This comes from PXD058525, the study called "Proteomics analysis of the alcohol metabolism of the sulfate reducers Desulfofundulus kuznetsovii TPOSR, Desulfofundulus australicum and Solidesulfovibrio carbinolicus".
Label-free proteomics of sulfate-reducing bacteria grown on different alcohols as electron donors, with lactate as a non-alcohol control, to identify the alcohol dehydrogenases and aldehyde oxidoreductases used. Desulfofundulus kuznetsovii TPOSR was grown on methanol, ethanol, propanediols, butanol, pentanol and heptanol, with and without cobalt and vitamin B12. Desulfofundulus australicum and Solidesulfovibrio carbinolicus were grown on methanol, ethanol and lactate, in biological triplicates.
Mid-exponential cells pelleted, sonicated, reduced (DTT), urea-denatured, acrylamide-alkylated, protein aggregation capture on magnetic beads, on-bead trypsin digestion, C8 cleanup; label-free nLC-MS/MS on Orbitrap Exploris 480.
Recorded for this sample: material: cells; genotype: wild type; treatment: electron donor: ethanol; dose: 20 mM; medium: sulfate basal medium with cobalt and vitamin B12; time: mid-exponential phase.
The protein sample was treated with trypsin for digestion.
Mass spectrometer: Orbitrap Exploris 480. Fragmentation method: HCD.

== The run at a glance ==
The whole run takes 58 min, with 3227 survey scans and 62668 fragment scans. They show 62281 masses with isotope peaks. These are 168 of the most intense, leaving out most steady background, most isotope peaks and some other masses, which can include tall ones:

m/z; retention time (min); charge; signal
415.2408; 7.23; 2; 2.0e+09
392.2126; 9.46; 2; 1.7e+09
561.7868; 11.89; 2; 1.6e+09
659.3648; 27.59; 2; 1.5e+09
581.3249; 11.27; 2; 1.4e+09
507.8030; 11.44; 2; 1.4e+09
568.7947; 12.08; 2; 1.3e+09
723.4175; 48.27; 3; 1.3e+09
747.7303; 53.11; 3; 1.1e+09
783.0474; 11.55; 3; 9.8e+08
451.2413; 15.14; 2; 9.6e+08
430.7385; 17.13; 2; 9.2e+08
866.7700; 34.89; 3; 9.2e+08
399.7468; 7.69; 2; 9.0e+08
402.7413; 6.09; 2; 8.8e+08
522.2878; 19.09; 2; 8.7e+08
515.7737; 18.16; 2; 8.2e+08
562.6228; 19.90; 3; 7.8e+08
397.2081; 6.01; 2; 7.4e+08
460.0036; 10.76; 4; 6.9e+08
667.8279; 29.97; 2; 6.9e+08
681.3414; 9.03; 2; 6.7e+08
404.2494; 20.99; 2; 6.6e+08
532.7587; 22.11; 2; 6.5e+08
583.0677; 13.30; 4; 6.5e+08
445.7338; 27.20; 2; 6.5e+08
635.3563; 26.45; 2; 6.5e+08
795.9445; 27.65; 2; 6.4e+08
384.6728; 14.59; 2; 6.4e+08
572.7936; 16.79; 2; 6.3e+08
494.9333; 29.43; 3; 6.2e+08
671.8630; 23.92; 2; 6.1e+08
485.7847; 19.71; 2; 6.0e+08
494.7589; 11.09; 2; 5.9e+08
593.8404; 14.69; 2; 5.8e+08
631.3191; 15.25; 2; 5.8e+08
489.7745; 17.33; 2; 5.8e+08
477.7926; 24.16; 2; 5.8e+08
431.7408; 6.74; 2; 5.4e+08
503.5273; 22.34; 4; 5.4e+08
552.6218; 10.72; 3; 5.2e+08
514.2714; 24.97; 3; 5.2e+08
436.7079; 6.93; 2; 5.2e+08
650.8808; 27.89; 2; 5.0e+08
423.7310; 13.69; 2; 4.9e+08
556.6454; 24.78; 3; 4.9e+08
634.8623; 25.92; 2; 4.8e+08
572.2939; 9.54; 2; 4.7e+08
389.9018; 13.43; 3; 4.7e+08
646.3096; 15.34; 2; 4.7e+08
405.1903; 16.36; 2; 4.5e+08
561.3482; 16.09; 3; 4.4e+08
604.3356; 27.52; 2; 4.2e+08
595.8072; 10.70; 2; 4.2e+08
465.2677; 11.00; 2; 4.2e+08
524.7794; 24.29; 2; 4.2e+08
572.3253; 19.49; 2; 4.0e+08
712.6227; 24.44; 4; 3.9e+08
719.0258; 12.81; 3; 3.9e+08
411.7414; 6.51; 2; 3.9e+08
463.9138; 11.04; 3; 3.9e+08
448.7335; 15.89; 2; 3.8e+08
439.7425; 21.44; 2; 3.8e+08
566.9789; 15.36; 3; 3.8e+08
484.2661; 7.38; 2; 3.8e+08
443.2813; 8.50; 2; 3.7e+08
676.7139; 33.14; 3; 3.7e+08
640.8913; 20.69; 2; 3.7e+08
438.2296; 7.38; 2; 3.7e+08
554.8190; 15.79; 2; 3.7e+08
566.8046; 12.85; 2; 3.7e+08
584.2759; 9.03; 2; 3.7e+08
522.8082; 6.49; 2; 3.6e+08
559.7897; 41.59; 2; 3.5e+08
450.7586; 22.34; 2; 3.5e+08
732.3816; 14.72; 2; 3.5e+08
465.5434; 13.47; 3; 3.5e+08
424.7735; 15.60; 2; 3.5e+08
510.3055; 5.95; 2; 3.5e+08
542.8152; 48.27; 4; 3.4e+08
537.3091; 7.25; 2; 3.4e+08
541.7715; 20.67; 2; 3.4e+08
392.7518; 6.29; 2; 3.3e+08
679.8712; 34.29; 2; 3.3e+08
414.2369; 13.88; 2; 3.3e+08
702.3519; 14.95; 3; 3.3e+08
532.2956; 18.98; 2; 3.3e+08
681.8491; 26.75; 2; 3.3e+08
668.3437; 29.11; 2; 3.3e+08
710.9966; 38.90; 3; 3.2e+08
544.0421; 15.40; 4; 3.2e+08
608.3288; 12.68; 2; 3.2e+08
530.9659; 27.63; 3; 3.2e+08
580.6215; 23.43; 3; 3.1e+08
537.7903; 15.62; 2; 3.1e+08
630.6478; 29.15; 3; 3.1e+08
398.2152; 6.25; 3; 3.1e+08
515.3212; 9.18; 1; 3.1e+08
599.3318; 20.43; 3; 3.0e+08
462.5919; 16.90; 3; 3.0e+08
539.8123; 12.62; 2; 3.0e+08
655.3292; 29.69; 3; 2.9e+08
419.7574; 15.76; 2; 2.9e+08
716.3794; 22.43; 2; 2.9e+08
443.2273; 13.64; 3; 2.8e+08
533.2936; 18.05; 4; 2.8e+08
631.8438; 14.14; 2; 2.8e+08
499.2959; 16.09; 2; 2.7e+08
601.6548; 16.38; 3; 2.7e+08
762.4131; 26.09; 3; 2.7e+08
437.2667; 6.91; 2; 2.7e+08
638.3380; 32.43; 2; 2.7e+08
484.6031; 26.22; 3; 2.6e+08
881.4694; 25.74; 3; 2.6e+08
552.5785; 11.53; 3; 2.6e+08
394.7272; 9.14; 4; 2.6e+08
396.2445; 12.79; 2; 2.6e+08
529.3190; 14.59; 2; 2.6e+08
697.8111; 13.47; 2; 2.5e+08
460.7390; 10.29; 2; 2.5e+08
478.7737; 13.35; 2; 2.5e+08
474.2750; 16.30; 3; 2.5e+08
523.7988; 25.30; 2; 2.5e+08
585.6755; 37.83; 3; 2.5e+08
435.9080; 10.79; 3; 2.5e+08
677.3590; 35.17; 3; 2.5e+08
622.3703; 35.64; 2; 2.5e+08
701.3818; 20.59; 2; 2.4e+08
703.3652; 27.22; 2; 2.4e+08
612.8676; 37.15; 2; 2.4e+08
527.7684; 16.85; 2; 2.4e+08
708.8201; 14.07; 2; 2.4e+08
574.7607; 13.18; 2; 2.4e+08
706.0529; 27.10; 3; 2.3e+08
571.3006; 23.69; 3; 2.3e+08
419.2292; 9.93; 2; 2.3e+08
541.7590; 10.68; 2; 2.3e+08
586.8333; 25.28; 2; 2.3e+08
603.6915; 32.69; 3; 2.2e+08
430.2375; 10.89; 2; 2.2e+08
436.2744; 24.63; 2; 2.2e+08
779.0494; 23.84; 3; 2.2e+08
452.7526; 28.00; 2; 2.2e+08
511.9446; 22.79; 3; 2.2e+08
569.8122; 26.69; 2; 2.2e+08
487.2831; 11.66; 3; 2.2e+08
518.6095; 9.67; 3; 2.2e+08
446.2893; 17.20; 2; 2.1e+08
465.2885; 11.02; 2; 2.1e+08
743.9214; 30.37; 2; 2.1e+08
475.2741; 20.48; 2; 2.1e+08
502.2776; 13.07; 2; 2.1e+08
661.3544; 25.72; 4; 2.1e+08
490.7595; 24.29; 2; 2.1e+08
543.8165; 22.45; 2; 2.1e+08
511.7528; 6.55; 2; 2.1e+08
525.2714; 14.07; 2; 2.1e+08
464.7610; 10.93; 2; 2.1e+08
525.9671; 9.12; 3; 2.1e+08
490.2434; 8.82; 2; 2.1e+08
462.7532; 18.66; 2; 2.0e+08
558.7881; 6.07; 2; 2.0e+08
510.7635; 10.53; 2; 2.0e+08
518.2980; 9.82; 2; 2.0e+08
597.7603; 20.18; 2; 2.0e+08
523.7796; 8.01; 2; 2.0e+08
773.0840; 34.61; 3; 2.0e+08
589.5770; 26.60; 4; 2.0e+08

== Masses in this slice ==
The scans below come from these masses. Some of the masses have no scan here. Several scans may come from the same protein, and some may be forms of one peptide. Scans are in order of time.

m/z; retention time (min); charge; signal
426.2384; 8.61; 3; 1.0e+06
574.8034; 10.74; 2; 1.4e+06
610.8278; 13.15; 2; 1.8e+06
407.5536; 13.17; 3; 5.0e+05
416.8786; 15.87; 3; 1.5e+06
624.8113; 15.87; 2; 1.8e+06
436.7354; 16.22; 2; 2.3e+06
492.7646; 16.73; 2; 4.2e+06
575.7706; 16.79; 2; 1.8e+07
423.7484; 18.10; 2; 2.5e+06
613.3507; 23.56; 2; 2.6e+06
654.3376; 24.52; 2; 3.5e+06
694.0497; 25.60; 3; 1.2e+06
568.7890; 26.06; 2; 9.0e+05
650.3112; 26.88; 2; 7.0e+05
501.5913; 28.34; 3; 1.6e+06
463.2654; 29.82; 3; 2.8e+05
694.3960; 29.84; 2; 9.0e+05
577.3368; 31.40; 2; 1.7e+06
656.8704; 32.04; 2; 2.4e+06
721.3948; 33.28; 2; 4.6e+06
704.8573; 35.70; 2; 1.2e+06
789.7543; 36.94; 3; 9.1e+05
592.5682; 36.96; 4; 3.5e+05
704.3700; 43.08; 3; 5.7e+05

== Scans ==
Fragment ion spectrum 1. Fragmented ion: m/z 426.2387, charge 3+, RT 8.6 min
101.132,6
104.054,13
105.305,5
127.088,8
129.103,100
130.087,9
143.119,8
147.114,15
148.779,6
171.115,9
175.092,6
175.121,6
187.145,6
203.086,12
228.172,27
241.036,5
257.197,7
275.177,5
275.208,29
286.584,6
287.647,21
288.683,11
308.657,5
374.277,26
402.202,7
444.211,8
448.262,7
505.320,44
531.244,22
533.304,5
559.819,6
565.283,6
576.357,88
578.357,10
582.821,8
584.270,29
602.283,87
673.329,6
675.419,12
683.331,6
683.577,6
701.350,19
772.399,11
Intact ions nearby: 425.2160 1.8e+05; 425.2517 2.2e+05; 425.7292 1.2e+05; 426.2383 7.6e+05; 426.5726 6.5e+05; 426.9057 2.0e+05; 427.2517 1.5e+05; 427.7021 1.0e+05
Peak assignments:
* 147.114 = y1 +K
* 275.208 = y2 +K
* 374.277 = y3 +V
* 505.320 = y4 +M
* 576.357 = y5 +A
* 288.683 = y5++
* 675.419 = y6 +V
* 559.819 = y10++
* 402.202 = b4
* 531.244 = b5 +E
* 602.283 = b6 +A
* 701.350 = b7 +V
* 129.103 = y1-H2O
* 130.087 = y1-NH3
* 257.197 = y2-H2O
* 584.270 = b6-H2O
* 143.119 = internal-AV-CO
* 171.115 = internal-AV
* 175.092 = internal-AM-CO
* 203.086 = internal-AM
* 228.172 = internal-VK
* 444.211 = internal-KDEA
* 104.054 = Imm-M
Interpretation: GTKDEAVAMVKK (99%)

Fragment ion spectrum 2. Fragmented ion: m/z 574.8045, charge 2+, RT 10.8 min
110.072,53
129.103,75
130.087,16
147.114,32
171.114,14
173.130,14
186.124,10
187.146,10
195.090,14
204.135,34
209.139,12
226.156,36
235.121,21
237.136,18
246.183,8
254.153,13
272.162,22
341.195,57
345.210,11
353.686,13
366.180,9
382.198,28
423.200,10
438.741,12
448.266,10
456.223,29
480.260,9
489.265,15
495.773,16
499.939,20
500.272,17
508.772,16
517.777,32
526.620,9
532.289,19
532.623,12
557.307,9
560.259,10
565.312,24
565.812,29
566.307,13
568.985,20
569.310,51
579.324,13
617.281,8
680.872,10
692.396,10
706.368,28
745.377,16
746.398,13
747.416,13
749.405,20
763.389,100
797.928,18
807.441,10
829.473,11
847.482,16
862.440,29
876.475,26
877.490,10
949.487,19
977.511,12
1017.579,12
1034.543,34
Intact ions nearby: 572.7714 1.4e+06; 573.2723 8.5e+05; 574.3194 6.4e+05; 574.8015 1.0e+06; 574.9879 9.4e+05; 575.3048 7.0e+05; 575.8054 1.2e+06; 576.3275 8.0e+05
Against scan 1, the neutral mass is about 128.10 Da lighter. The peaks in common include scan 1's y1. Shifted by that mass, divided by the ion's charge: that scan's y3 to 246.183 (y2 here), y5 to 448.266 (y4 here), y10++ to 495.773 (y9++ here).
Peak assignments:
* 147.114 = y1 +K
* 246.183 = y2 +V
* 448.266 = y4 +AM
* 747.416 = y7 +EAV
* 862.440 = y8 +D
* 495.773 = y9++ +K
* 129.103 = y1-H2O
* 130.087 = y1-NH3
Interpretation: GTKDEAVAMVK (90%)

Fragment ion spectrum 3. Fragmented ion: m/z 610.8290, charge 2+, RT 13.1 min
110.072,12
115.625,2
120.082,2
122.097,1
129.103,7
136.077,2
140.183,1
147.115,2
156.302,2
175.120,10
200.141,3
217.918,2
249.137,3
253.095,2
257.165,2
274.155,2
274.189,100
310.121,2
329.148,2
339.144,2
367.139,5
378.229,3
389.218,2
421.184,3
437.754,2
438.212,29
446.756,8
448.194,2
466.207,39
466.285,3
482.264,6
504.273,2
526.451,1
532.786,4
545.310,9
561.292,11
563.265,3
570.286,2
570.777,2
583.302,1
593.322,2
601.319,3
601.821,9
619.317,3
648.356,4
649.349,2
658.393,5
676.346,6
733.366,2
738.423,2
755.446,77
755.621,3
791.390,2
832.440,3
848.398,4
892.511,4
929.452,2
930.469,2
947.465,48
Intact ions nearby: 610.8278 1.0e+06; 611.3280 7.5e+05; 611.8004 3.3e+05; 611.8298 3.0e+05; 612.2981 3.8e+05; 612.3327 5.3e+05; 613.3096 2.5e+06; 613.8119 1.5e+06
Peak assignments:
* 175.120 = y1 +R
* 274.189 = y2 +V
* 389.218 = y3 +D
* 545.310 = y5 +GV
* 658.393 = y6 +I
* 755.446 = y7 +P
* 378.229 = y7++
* 892.511 = y8 +H
* 446.756 = y8++
* 504.273 = y9++ +D
* 532.786 = y10++ +G
* 561.292 = y11++ +G
* 329.148 = b4
* 466.207 = b5 +H
* 563.265 = b6 +P
* 676.346 = b7 +I
* 733.366 = b8 +G
* 832.440 = b9 +V
* 947.465 = b10 +D
* 257.165 = y2-NH3
* 738.423 = y7-NH3
* 437.754 = y8-H2O++
* 448.194 = b5-H2O
* 929.452 = b10-H2O
* 129.103 = a2
* 438.212 = a5
* 648.356 = a7
* 601.821 = parent-H2O++
* 253.095 = internal-DH
* 367.139 = internal-GGDH
* 482.264 = internal-PIGVD
* 110.072 = Imm-H
Interpretation: VGGDHPIGVDVR (99%)

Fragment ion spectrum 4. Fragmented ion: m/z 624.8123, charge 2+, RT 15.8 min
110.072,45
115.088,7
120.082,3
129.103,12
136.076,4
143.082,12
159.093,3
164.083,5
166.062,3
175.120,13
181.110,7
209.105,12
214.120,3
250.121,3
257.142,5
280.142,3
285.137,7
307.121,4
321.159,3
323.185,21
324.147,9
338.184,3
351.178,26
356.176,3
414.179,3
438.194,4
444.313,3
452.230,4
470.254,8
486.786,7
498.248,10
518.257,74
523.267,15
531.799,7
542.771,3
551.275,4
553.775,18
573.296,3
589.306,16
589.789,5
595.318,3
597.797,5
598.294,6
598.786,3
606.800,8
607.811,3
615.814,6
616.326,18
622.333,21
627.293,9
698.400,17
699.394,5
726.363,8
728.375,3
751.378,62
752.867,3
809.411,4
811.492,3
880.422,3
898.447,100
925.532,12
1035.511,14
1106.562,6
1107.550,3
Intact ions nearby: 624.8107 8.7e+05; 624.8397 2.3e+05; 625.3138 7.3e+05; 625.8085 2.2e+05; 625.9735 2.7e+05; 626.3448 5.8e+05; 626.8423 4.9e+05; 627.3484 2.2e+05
Peak assignments:
* 175.120 = y1 +R
* 338.184 = y2 +Y
* 452.230 = y3 +N
* 523.267 = y4 +A
* 622.333 = y5 +V
* 751.378 = y6 +E
* 898.447 = y7 +F
* 1035.511 = y8 +H
* 518.257 = y8++
* 553.775 = y9++ +A
* 143.082 = b2 +AA
* 214.120 = b3 +A
* 351.178 = b4 +H
* 498.248 = b5 +F
* 627.293 = b6 +E
* 726.363 = b7 +V
* 321.159 = y2-NH3
* 115.088 = a2
* 323.185 = a4
* 470.254 = a5
* 615.814 = parent-H2O++
* 181.110 = internal-AH-CO
* 209.105 = internal-AH
* 257.142 = internal-HF-CO
* 280.142 = internal-AAH
* 285.137 = internal-HF
* 356.176 = internal-AHF
* 414.179 = internal-HFE
* 110.072 = Imm-H
* 120.082 = Imm-F
* 136.076 = Imm-Y
Interpretation: AAAHFEVANYR (99%)
Looks chimeric with: WHNIPQGQLR (2+), giving b2 324.147, b3 438.194, b4 551.275, y6 698.400, y8 925.532

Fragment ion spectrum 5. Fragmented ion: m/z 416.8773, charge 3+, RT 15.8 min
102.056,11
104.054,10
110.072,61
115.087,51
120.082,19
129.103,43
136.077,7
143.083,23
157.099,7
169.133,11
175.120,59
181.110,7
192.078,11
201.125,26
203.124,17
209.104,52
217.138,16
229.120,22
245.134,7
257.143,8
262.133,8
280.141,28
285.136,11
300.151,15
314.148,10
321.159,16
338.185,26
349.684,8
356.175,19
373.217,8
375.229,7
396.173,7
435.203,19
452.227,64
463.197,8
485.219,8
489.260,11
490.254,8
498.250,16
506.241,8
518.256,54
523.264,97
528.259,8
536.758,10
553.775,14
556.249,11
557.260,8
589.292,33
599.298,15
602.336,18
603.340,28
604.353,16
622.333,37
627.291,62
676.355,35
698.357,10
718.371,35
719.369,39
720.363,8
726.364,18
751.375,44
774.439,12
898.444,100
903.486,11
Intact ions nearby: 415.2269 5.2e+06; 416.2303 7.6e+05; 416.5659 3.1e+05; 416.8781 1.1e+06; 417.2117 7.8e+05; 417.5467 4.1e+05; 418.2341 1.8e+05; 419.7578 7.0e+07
Same neutral mass as scan 4, in a different charge state and at about the same time. The peaks in common include that scan's y2, y3, y4, y5, y6, y7, y8++ and y9++.
Peak assignments:
* 175.120 = y1 +R
* 338.185 = y2 +Y
* 452.227 = y3 +N
* 523.264 = y4 +A
* 262.133 = y4++
* 622.333 = y5 +V
* 751.375 = y6 +E
* 898.444 = y7 +F
* 518.256 = y8++ +H
* 553.775 = y9++ +A
* 589.292 = y10++ +A
* 143.083 = b2 +AA
* 498.250 = b5 +AHF
* 627.291 = b6 +E
* 314.148 = b6++
* 726.364 = b7 +V
* 321.159 = y2-NH3
* 435.203 = y3-NH3
* 506.241 = y4-NH3
* 115.087 = a2
* 599.298 = a6
* 181.110 = internal-AH-CO
* 201.125 = internal-EV-CO
* 209.104 = internal-AH
* 229.120 = internal-EV
* 257.143 = internal-HF-CO
* 280.141 = internal-AAH
* 285.136 = internal-HF
* 356.175 = internal-AHF
* 485.219 = internal-AHFE
* 102.056 = Imm-E
* 110.072 = Imm-H
* 120.082 = Imm-F
* 136.077 = Imm-Y
Interpretation: AAAHFEVANYR (99%)

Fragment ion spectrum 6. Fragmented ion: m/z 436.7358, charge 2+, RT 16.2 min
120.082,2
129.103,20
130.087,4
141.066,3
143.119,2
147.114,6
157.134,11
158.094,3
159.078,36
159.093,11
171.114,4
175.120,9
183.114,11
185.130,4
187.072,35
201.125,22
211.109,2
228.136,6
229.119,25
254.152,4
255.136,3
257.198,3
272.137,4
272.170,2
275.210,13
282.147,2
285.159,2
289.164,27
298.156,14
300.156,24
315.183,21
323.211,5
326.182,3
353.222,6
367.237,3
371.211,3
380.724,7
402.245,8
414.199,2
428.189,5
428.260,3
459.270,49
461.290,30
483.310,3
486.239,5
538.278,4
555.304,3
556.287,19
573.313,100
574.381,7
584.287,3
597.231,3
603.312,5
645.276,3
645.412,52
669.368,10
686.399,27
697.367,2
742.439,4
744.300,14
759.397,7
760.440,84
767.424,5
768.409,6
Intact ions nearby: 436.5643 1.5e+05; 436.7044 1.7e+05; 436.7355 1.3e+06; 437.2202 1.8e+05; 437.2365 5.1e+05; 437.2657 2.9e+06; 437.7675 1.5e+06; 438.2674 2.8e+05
Peak assignments:
* 175.120 = y1 +R
* 289.164 = y3 +GG
* 402.245 = y4 +L
* 459.270 = y5 +G
* 573.313 = y6 +N
* 686.399 = y7 +L
* 187.072 = b2 +DA
* 300.156 = b3 +L
* 414.199 = b4 +N
* 158.094 = y1-NH3
* 272.137 = y3-NH3
* 556.287 = y6-NH3
* 669.368 = y7-NH3
* 282.147 = b3-H2O
* 159.078 = a2
* 143.119 = internal-GL-CO
* 157.134 = internal-AL-CO
* 171.114 = internal-GL
* 185.130 = internal-AL
* 228.136 = internal-LN
* 285.159 = internal-LNG
Interpretation: DALNGLGGR (99%)

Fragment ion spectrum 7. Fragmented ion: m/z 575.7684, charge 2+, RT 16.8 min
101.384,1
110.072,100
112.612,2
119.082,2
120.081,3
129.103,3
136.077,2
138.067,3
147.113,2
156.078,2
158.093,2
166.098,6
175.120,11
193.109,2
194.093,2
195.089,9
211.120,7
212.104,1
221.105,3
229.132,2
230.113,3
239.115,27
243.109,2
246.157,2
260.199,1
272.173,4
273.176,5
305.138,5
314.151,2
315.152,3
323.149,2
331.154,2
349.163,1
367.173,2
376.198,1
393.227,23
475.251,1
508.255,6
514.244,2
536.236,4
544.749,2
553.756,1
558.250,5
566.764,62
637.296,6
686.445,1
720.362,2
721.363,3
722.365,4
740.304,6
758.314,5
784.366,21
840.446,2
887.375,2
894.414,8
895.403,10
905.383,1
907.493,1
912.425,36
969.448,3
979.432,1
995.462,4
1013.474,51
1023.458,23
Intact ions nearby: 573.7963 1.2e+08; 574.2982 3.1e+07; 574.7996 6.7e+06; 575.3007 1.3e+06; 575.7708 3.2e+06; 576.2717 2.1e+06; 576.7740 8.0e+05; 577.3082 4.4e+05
Peak assignments:
* 175.120 = y1 +R
* 246.157 = y2 +A
* 393.227 = y3 +F
* 508.255 = y4 +D
* 637.296 = y5 +E
* 784.366 = y6 +F
* 912.425 = y7 +Q
* 1013.474 = y8 +T
* 239.115 = b2 +HT
* 367.173 = b3 +Q
* 514.244 = b4 +F
* 758.314 = b6 +ED
* 905.383 = b7 +F
* 158.093 = y1-NH3
* 229.132 = y2-NH3
* 376.198 = y3-NH3
* 894.414 = y7-H2O
* 895.403 = y7-NH3
* 995.462 = y8-H2O
* 221.105 = b2-H2O
* 349.163 = b3-H2O
* 740.304 = b6-H2O
* 887.375 = b7-H2O
* 211.120 = a2
* 566.764 = parent-H2O++
* 212.104 = internal-TQ-H2O
* 230.113 = internal-TQ
* 110.072 = Imm-H
* 120.081 = Imm-F
Interpretation: HTQFEDFAR (99%)

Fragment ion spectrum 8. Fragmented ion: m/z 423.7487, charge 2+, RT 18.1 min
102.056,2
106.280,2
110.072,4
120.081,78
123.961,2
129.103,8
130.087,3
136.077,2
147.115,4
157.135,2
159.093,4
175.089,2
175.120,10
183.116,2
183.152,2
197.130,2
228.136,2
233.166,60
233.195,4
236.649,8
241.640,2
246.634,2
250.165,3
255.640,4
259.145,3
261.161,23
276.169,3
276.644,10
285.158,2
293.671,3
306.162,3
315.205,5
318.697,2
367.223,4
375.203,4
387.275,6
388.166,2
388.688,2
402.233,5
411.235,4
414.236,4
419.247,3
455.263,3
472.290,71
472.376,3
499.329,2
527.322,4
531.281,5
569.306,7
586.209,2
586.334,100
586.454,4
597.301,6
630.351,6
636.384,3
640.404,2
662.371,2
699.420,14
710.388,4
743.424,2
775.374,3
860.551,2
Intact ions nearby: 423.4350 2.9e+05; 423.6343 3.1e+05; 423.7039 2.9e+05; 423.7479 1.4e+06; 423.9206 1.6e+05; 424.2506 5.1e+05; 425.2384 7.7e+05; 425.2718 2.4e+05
Peak assignments:
* 175.120 = y1 +R
* 276.169 = y2 +T
* 472.290 = y4 +PV
* 236.649 = y4++
* 586.334 = y5 +N
* 293.671 = y5++
* 699.420 = y6 +L
* 261.161 = b2 +FL
* 375.203 = b3 +N
* 455.263 = y4-NH3
* 228.136 = y4-NH3++
* 569.306 = y5-NH3
* 285.158 = y5-NH3++
* 233.166 = a2
* 197.130 = internal-PV
* 120.081 = Imm-F
Interpretation: FLNPVTR (98%)

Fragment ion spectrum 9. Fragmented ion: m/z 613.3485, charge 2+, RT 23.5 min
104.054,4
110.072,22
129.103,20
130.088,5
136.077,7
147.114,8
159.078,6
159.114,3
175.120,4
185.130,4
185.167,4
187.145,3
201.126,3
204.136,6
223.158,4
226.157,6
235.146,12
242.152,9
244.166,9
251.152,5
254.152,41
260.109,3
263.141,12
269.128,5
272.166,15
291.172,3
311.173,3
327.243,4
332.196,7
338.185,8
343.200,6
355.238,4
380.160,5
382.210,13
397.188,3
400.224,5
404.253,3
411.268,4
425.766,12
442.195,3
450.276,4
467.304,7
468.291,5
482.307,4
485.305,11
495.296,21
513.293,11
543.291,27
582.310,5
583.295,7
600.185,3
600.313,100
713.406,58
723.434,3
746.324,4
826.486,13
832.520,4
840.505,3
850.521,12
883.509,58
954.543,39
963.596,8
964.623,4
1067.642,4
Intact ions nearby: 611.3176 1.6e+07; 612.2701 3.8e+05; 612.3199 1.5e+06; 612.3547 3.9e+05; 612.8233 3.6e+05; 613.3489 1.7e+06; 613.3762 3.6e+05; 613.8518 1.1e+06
Peak assignments:
* 147.114 = y1 +K
* 204.136 = y2 +G
* 332.196 = y4 +GA
* 543.291 = y6 +PN
* 600.313 = y7 +G
* 713.406 = y8 +I
* 826.486 = y9 +L
* 883.509 = y10 +G
* 954.543 = y11 +A
* 1067.642 = y12 +I
* 159.078 = b2 +GT
* 272.166 = b3 +I
* 343.200 = b4 +A
* 400.224 = b5 +G
* 129.103 = y1-H2O
* 130.088 = y1-NH3
* 583.295 = y7-NH3
* 254.152 = b3-H2O
* 382.210 = b5-H2O
* 495.296 = b6-H2O
* 244.166 = a3
* 185.130 = internal-IA
* 242.152 = internal-IAG
* 269.128 = internal-GPN
* 355.238 = internal-IAGL
* 397.188 = internal-PNGAG
Interpretation: GTIAGLIGPNGAGK (90%)

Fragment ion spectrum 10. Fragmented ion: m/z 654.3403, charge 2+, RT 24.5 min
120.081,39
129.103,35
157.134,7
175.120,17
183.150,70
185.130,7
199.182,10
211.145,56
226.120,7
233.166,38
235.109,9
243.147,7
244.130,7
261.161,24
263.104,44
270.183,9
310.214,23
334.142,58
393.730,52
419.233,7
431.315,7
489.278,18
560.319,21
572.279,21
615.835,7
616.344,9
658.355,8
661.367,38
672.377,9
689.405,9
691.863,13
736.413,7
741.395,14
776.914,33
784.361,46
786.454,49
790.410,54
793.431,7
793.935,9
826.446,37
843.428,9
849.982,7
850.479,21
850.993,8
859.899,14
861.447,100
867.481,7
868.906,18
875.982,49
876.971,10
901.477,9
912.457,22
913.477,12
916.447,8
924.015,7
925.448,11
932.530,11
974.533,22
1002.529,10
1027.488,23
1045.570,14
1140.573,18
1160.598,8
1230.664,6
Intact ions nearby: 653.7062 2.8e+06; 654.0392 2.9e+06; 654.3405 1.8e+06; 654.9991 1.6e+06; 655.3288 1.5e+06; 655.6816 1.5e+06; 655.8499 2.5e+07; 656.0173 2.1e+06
Peak assignments:
* 175.120 = y1 +R
* 489.278 = y5
* 560.319 = y6 +A
* 661.367 = y7 +T
* 790.410 = y8 +E
* 861.447 = y9 +A
* 974.533 = y10 +L
* 1045.570 = y11 +A
* 1160.598 = y12 +D
* 263.104 = b2 +FD
* 334.142 = b3 +A
* 235.109 = a2
* 226.120 = internal-TAA-H2O
* 244.130 = internal-TAA
* 120.081 = Imm-F
Interpretation: FDALAETAAATAR (99%)

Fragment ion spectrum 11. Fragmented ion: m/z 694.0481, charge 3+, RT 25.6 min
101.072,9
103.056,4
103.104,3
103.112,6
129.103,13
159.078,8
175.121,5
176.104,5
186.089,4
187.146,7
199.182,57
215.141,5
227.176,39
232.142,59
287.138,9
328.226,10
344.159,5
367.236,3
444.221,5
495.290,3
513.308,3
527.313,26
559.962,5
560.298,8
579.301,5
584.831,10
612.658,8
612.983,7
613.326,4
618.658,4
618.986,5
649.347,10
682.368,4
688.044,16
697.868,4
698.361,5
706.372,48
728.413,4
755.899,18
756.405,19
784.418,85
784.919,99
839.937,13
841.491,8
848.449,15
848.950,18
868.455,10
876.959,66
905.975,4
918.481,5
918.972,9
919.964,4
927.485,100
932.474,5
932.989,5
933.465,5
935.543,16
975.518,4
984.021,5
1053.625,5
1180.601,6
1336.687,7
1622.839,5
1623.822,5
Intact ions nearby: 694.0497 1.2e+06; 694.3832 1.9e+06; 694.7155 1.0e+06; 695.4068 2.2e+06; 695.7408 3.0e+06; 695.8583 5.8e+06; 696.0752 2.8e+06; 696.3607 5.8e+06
Peak assignments:
* 175.121 = y1 +R
* 232.142 = y2 +G
* 444.221 = y4 +PD
* 1053.625 = y10
* 527.313 = y10++
* 584.831 = y11++ +D
* 649.347 = y12++ +E
* 706.372 = y13++ +N
* 755.899 = y14++ +V
* 784.418 = y15++ +G
* 848.449 = y16++ +Q
* 876.959 = y17++ +G
* 927.485 = y18++ +T
* 618.658 = y18+++
* 984.021 = y19++ +L
* 227.176 = b2 +LL
* 328.226 = b3 +T
* 513.308 = b5 +GQ
* 697.868 = y13-NH3++
* 839.937 = y16-NH3++
* 868.455 = y17-NH3++
* 918.481 = y18-H2O++
* 918.972 = y18-NH3++
* 975.518 = y19-NH3++
* 367.236 = b4-H2O
* 495.290 = b5-H2O
* 199.182 = a2
* 688.044 = parent-H2O+++
* 159.078 = internal-TG
* 186.089 = internal-GQ
* 187.146 = internal-LT-CO
* 215.141 = internal-LT
* 287.138 = internal-TGQ
* 344.159 = internal-TGQG
* 101.072 = Imm-Q
* 756.405 = y14++ iso1
* 784.919 = y15++ iso1
* 848.950 = y16++ iso1
Interpretation: LLTGQGVNEDAAVVRLPDGR (99%)

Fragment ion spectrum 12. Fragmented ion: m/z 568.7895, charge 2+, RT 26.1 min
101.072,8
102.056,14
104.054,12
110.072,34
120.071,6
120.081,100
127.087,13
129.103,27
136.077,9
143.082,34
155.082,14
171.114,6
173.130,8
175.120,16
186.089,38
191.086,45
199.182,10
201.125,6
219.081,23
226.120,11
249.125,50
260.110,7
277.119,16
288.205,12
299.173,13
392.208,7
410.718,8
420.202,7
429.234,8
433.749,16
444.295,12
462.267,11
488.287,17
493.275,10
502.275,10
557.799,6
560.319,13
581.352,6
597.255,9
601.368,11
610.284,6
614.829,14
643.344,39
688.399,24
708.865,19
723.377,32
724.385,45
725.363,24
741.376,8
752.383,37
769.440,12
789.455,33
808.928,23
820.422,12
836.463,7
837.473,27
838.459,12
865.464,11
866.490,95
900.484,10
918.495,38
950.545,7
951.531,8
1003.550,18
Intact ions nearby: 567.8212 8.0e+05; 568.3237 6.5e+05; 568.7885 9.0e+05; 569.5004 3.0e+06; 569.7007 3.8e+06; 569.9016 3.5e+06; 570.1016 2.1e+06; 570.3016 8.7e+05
Peak assignments:
* 175.120 = y1 +R
* 288.205 = y2 +L
* 488.287 = y4 +AE
* 601.368 = y5 +L
* 688.399 = y6 +S
* 789.455 = y7 +T
* 918.495 = y8 +E
* 219.081 = b2 +SM
* 900.484 = y8-H2O
* 191.086 = a2
* 102.056 = Imm-E
* 104.054 = Imm-M
Interpretation: SMETSLAELR (99%)
Looks chimeric with: FEPGPTEDKLILSMGPQHPSTHGVLR (5+), giving b2 277.119, y4 444.295, y5 581.352, y7 769.440, y8 866.490, y9 1003.550

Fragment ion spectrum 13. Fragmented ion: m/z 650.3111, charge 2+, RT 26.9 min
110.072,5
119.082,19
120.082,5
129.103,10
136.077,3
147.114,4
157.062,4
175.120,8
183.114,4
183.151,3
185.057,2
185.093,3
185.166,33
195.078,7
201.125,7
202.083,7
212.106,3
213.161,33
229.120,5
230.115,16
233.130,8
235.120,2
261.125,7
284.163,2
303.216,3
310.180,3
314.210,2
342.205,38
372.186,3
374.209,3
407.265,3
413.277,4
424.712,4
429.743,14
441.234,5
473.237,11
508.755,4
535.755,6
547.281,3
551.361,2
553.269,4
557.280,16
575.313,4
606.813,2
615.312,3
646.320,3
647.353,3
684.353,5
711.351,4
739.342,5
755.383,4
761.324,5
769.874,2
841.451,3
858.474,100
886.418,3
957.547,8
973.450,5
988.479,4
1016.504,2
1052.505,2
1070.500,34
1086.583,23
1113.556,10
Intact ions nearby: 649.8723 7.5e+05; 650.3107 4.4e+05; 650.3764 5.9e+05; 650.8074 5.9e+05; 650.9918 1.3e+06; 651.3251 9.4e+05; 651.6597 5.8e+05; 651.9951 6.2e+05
Peak assignments:
* 147.114 = y1 +K
* 310.180 = y2 +Y
* 553.269 = y4 +QD
* 739.342 = y5 +W
* 886.418 = y6 +F
* 973.450 = y7 +S
* 1070.500 = y8 +P
* 535.755 = y8++
* 230.115 = b2 +TQ
* 129.103 = y1-H2O
* 1052.505 = y8-H2O
* 212.106 = b2-H2O
* 120.082 = Imm-F
* 136.077 = Imm-Y
Interpretation: TQPSFWQDYK (99%)
Looks chimeric with: LVEVPSVTEGLR (2+), giving y1 175.120, b2 213.161, b3 342.205, y8 858.474, y9 957.547, y10 1086.583

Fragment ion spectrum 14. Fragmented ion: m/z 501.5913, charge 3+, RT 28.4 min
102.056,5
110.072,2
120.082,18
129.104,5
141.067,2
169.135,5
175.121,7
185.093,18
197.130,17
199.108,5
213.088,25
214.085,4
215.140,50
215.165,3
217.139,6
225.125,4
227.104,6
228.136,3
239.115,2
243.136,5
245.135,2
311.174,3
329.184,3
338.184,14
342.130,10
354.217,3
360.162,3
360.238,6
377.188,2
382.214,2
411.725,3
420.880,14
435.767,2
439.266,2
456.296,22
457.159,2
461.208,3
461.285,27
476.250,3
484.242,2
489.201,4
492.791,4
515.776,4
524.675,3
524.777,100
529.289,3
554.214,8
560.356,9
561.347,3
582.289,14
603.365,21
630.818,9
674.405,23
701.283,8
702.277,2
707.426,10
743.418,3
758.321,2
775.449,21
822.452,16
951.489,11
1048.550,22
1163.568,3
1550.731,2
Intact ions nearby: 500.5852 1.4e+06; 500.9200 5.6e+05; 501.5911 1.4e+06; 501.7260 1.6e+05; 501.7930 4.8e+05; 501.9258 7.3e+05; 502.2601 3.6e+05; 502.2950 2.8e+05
Peak assignments:
* 175.121 = y1 +R
* 360.238 = y3 +GK
* 461.285 = y4 +T
* 560.356 = y5 +V
* 707.426 = y6 +F
* 354.217 = y6++
* 822.452 = y7 +D
* 411.725 = y7++
* 951.489 = y8 +E
* 476.250 = y8++
* 1048.550 = y9 +P
* 524.777 = y9++
* 1163.568 = y10 +D
* 582.289 = y10++
* 630.818 = y11++ +P
* 420.880 = y11+++
* 243.136 = b2 +EL
* 515.776 = y9-H2O++
* 225.125 = b2-H2O
* 102.056 = a1
* 215.140 = a2
* 185.093 = internal-PD-CO
* 199.108 = internal-PE-CO
* 213.088 = internal-PD
* 227.104 = internal-PE
* 342.130 = internal-DPE
* 457.159 = internal-DPED
* 489.201 = internal-PEDF
* 554.214 = internal-PDPED
* 701.283 = internal-PDPEDF
* 120.082 = Imm-F
Interpretation: ELPDPEDFVTGKR (99%)
Looks chimeric with: GGLTAFPALR (2+), giving b3 228.136, b4 329.184, y4 456.296, y5 603.365, y6 674.405, y7 775.449

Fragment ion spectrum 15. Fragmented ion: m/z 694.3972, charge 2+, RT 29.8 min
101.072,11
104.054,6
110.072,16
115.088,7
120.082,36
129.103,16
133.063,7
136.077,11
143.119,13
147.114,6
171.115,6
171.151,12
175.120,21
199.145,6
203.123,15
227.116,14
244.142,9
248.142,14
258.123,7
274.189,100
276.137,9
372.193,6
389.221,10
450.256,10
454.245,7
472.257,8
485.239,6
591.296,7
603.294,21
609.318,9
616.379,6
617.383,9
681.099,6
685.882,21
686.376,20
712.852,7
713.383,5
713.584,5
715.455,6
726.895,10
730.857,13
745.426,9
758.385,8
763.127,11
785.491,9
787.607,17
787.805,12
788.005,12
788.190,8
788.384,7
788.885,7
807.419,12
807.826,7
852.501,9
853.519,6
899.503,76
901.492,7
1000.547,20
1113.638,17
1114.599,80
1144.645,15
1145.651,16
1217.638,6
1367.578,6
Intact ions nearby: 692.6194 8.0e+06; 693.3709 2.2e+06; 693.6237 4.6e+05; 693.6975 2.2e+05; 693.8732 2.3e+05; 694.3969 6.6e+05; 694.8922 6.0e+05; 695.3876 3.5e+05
Peak assignments:
* 175.120 = y1 +R
* 274.189 = y2 +V
* 389.221 = y3 +D
* 785.491 = y7
* 1144.645 = y10 +PFD
* 244.142 = b2 +SR
* 603.294 = b5 +PFD
* 1114.599 = b10
* 372.193 = y3-NH3
* 227.116 = b2-NH3
* 685.882 = parent-NH3++
* 120.082 = Imm-F
* 1145.651 = y10 iso1
Interpretation: SRPFDAVLLDVR (90%)

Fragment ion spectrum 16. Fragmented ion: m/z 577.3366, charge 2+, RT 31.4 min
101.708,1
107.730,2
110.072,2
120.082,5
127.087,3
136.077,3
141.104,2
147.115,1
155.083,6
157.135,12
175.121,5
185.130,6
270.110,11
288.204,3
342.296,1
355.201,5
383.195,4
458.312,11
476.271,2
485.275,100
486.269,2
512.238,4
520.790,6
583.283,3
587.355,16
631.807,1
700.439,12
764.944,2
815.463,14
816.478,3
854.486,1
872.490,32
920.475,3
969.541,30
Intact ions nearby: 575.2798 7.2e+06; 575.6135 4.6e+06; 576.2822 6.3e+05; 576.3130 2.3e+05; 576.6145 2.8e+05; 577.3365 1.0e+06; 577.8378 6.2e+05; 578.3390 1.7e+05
Peak assignments:
* 175.121 = y1 +R
* 288.204 = y2 +L
* 458.312 = y4 +AV
* 587.355 = y5 +E
* 700.439 = y6 +L
* 815.463 = y7 +D
* 872.490 = y8 +G
* 969.541 = y9 +P
* 485.275 = y9++
* 520.790 = y10++ +A
* 185.130 = b2 +IA
* 854.486 = y8-H2O
* 476.271 = y9-H2O++
* 157.135 = a2
* 127.087 = internal-PG-CO
* 155.083 = internal-PG
* 270.110 = internal-PGD
* 383.195 = internal-PGDL
* 512.238 = internal-PGDLE
Interpretation: IAPGDLEAVLR (99%)

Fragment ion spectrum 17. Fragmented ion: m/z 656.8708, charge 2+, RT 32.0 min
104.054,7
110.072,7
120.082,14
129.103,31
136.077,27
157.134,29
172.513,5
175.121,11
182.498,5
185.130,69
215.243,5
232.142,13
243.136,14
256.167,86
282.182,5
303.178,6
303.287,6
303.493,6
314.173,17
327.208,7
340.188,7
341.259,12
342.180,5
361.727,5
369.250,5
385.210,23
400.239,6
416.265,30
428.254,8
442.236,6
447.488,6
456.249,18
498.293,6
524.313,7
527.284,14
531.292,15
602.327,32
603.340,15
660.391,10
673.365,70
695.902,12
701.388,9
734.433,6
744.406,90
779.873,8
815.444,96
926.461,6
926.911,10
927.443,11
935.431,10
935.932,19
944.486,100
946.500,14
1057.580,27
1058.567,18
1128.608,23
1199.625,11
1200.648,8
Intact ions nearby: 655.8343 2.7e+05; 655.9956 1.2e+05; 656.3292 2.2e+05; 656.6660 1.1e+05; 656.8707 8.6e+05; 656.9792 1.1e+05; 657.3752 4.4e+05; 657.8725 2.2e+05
Peak assignments:
* 175.121 = y1 +R
* 232.142 = y2 +G
* 303.178 = y3 +A
* 416.265 = y4 +L
* 531.292 = y5 +D
* 602.327 = y6 +A
* 673.365 = y7 +A
* 744.406 = y8 +A
* 815.444 = y9 +A
* 944.486 = y10 +E
* 1057.580 = y11 +L
* 1128.608 = y12 +A
* 185.130 = b2 +IA
* 256.167 = b3 +A
* 369.250 = b4 +L
* 498.293 = b5 +E
* 926.461 = y10-H2O
* 157.134 = a2
* 341.259 = a4
* 243.136 = internal-LE
* 314.173 = internal-ALE
* 385.210 = internal-AALE
Interpretation: IAALEAAAADLAGR (99%)

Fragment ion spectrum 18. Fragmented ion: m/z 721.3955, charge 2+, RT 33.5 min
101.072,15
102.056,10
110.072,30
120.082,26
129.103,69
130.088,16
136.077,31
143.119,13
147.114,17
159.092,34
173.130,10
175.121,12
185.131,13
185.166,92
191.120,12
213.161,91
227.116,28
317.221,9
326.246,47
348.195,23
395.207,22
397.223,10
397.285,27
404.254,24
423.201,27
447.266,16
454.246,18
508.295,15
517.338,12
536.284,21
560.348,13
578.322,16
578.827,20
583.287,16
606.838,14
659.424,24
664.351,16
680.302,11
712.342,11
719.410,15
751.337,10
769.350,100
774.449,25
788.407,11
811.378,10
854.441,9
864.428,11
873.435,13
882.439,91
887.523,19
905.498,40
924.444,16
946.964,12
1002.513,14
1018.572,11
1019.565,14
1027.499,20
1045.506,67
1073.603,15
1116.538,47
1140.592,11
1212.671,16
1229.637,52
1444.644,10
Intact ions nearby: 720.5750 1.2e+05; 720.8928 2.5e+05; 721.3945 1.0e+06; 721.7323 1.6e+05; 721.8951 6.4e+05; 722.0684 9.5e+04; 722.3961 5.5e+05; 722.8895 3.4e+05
Peak assignments:
* 227.116 = y2 +HA
* 397.223 = y4 +GL
* 454.246 = y5 +G
* 583.287 = y6 +E
* 712.342 = y7 +E
* 769.350 = y8 +G
* 882.439 = y9 +L
* 1045.506 = y10 +Y
* 1116.538 = y11 +A
* 1229.637 = y12 +L
* 213.161 = b2 +VI
* 326.246 = b3 +L
* 397.285 = b4 +A
* 560.348 = b5 +Y
* 751.337 = y8-H2O
* 864.428 = y9-H2O
* 1027.499 = y10-H2O
* 185.166 = a2
* 185.131 = internal-LA
* 348.195 = internal-LAY
* 102.056 = Imm-E
* 110.072 = Imm-H
* 136.077 = Imm-Y
Interpretation: VILAYLGEEGGLHA (99%)

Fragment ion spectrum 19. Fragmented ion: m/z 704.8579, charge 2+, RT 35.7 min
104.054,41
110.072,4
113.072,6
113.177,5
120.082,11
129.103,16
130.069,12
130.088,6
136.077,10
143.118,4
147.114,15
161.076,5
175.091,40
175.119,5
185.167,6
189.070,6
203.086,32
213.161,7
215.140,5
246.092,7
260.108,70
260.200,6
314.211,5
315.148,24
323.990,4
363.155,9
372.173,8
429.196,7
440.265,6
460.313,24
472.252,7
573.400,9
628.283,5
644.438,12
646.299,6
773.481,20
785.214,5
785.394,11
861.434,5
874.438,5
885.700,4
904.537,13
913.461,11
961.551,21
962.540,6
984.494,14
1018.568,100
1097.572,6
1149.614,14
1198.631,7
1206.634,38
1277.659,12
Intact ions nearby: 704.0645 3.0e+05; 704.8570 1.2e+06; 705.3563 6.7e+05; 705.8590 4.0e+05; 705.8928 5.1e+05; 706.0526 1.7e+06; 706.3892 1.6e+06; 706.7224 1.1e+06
Peak assignments:
* 147.114 = y1 +K
* 260.200 = y2 +I
* 460.313 = y4 +SL
* 573.400 = y5 +L
* 644.438 = y6 +A
* 773.481 = y7 +E
* 904.537 = y8 +M
* 961.551 = y9 +G
* 1018.568 = y10 +G
* 1149.614 = y11 +M
* 1206.634 = y12 +G
* 1277.659 = y13 +A
* 203.086 = b2 +MA
* 260.108 = b3 +G
* 129.103 = y1-H2O
* 130.088 = y1-NH3
* 175.091 = a2
* 161.076 = internal-GM-CO
* 189.070 = internal-GM
* 246.092 = internal-GMG
* 314.211 = internal-LSL
* 104.054 = Imm-M
Interpretation: MAGMGGMEALSLIK (99%)

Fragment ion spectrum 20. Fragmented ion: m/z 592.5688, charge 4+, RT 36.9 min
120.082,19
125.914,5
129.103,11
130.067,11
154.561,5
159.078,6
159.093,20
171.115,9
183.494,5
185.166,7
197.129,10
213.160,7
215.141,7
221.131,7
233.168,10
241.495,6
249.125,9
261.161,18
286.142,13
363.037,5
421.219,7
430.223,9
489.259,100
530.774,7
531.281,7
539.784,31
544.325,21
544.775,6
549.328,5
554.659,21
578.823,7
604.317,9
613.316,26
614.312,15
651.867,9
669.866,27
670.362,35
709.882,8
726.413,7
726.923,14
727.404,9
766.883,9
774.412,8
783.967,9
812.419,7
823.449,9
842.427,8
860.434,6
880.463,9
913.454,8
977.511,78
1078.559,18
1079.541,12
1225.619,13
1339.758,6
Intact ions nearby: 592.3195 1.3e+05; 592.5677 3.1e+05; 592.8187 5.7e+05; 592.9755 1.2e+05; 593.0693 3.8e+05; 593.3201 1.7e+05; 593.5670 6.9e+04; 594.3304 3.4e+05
Peak assignments:
* 823.449 = y6
* 880.463 = y7 +G
* 977.511 = y8 +P
* 489.259 = y8++
* 1078.559 = y9 +T
* 539.784 = y9++
* 1225.619 = y10 +F
* 613.316 = y10++
* 669.866 = y11++ +L
* 812.419 = y14++ +DAV
* 430.223 = b7++
* 129.103 = y1-H2O
* 530.774 = y9-H2O++
* 531.281 = y9-NH3++
* 604.317 = y10-H2O++
* 421.219 = b7-H2O++
* 913.454 = b8-NH3
* 171.115 = internal-AV
* 185.166 = internal-VL-CO
* 213.160 = internal-VL
* 221.131 = internal-FT-CO
* 233.168 = internal-LF-CO
* 249.125 = internal-FT
* 261.161 = internal-LF
* 286.142 = internal-DAV
* 120.082 = Imm-F
* 159.093 = Imm-W
* 670.362 = y11++ iso1
Interpretation: QKTSWIDAVLFTPGYLREDK (90%)

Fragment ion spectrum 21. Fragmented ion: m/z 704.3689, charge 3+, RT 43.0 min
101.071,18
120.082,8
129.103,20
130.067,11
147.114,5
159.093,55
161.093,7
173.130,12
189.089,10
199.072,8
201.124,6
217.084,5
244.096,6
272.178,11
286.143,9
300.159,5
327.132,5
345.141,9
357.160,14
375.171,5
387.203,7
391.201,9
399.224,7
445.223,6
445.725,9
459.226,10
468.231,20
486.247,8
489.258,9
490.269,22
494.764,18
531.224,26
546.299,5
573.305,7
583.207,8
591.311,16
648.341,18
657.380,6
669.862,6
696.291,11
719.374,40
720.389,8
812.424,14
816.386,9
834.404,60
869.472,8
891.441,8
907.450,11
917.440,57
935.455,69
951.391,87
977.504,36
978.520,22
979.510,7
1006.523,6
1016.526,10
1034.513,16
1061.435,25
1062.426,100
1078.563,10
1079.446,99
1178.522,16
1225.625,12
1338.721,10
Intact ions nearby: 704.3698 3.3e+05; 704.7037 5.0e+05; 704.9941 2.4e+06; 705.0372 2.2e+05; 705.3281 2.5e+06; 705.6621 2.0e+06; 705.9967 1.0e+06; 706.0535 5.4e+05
Relative to scan 20, the neutral mass is about 256.16 Da lighter. Recurring here: scan 20's y8, y8++, y9, y10, y11++ and y14++.
Peak assignments:
* 147.114 = y1 +K
* 977.504 = y8
* 489.258 = y8++
* 1078.563 = y9 +T
* 1225.625 = y10 +F
* 1338.721 = y11 +L
* 669.862 = y11++
* 812.424 = y14++ +DAV
* 189.089 = b2 +TS
* 375.171 = b3 +W
* 129.103 = y1-H2O
* 357.160 = b3-H2O
* 161.093 = a2
* 120.082 = Imm-F
* 159.093 = Imm-W
Interpretation: TSWIDAVLFTPGYLREDK (90%)

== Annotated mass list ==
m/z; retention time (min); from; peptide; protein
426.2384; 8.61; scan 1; GTKDEAVAMVKK; Histidine kinase (A0A4P6HMX2)
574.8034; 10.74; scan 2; GTKDEAVAMVK; Histidine kinase (A0A4P6HMX2)
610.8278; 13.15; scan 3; VGGDHPIGVDVR; Two-component system response regulator (A0A4P6HMY4)
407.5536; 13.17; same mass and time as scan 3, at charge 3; VGGDHPIGVDVR; Two-component system response regulator (A0A4P6HMY4)
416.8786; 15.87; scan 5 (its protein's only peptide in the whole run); AAAHFEVANYR; gmd (rests on one peptide)
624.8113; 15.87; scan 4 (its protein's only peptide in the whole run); AAAHFEVANYR; gmd (rests on one peptide)
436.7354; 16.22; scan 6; DALNGLGGR; Uncharacterized protein (A0A4P6HUQ9)
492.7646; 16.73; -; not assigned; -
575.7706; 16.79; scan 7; HTQFEDFAR; Uncharacterized protein (A0A4P6HUQ9)
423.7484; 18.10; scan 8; FLNPVTR; Histidine kinase (A0A4P6HMX2)
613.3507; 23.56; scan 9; GTIAGLIGPNGAGK; livG
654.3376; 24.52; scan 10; FDALAETAAATAR; Uncharacterized protein (A0A4P6HUQ9)
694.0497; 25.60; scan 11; LLTGQGVNEDAAVVRLPDGR; selD
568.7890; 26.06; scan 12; SMETSLAELR; Uncharacterized protein (A0A4P6HUQ9)
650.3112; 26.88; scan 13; TQPSFWQDYK; Histidine kinase (A0A4P6HMX2)
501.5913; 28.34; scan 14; ELPDPEDFVTGKR; Uncharacterized protein (A0A4P6HUQ9)
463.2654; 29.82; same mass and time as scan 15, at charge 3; SRPFDAVLLDVR; Two-component system response regulator (A0A4P6HMY4)
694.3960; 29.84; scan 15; SRPFDAVLLDVR; Two-component system response regulator (A0A4P6HMY4)
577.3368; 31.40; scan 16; IAPGDLEAVLR; selD
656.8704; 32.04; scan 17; IAALEAAAADLAGR; Uncharacterized protein (A0A4P6HUQ9)
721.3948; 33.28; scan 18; VILAYLGEEGGLHA; livG
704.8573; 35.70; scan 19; MAGMGGMEALSLIK; Two-component system response regulator (A0A4P6HMY4)
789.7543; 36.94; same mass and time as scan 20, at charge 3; QKTSWIDAVLFTPGYLREDK; livG
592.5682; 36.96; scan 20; QKTSWIDAVLFTPGYLREDK; livG
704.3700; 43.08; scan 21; TSWIDAVLFTPGYLREDK; livG

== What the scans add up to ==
- Scans 1, 2, 8 and 13: 4 peptides of Histidine kinase (C3Y92_15635, A0A4P6HMX2, Solidesulfovibrio carbinolicus). These scans cover residues 26-37 and 112-128 of its 153 residues.
- Scans 3, 15 and 19: 3 peptides of Two-component system response regulator (C3Y92_09030, A0A4P6HMY4, Solidesulfovibrio carbinolicus). These scans cover residues 44-69 and 267-278 of its 459 residues.
- Scans 6, 7, 10, 12, 14 and 17: 6 peptides of Uncharacterized protein (C3Y92_19130, A0A4P6HUQ9, Solidesulfovibrio carbinolicus). These scans cover residues 411-424, 525-543, 545-557, 663-675 and 736-744 of its 790 residues.
- Scans 9, 18, 20 and 21: 4 peptides of High-affinity branched-chain amino acid ABC transporter ATP-binding protein LivG (livG, A0A4P6HTY4, Solidesulfovibrio carbinolicus). These scans cover residues 32-45, 110-129 and 248-261 of its 261 residues.
- Scans 11 and 16: 2 peptides of Selenide, water dikinase (selD, A0A4P6HK79, Solidesulfovibrio carbinolicus). These scans cover residues 18-28 and 38-57 of its 348 residues.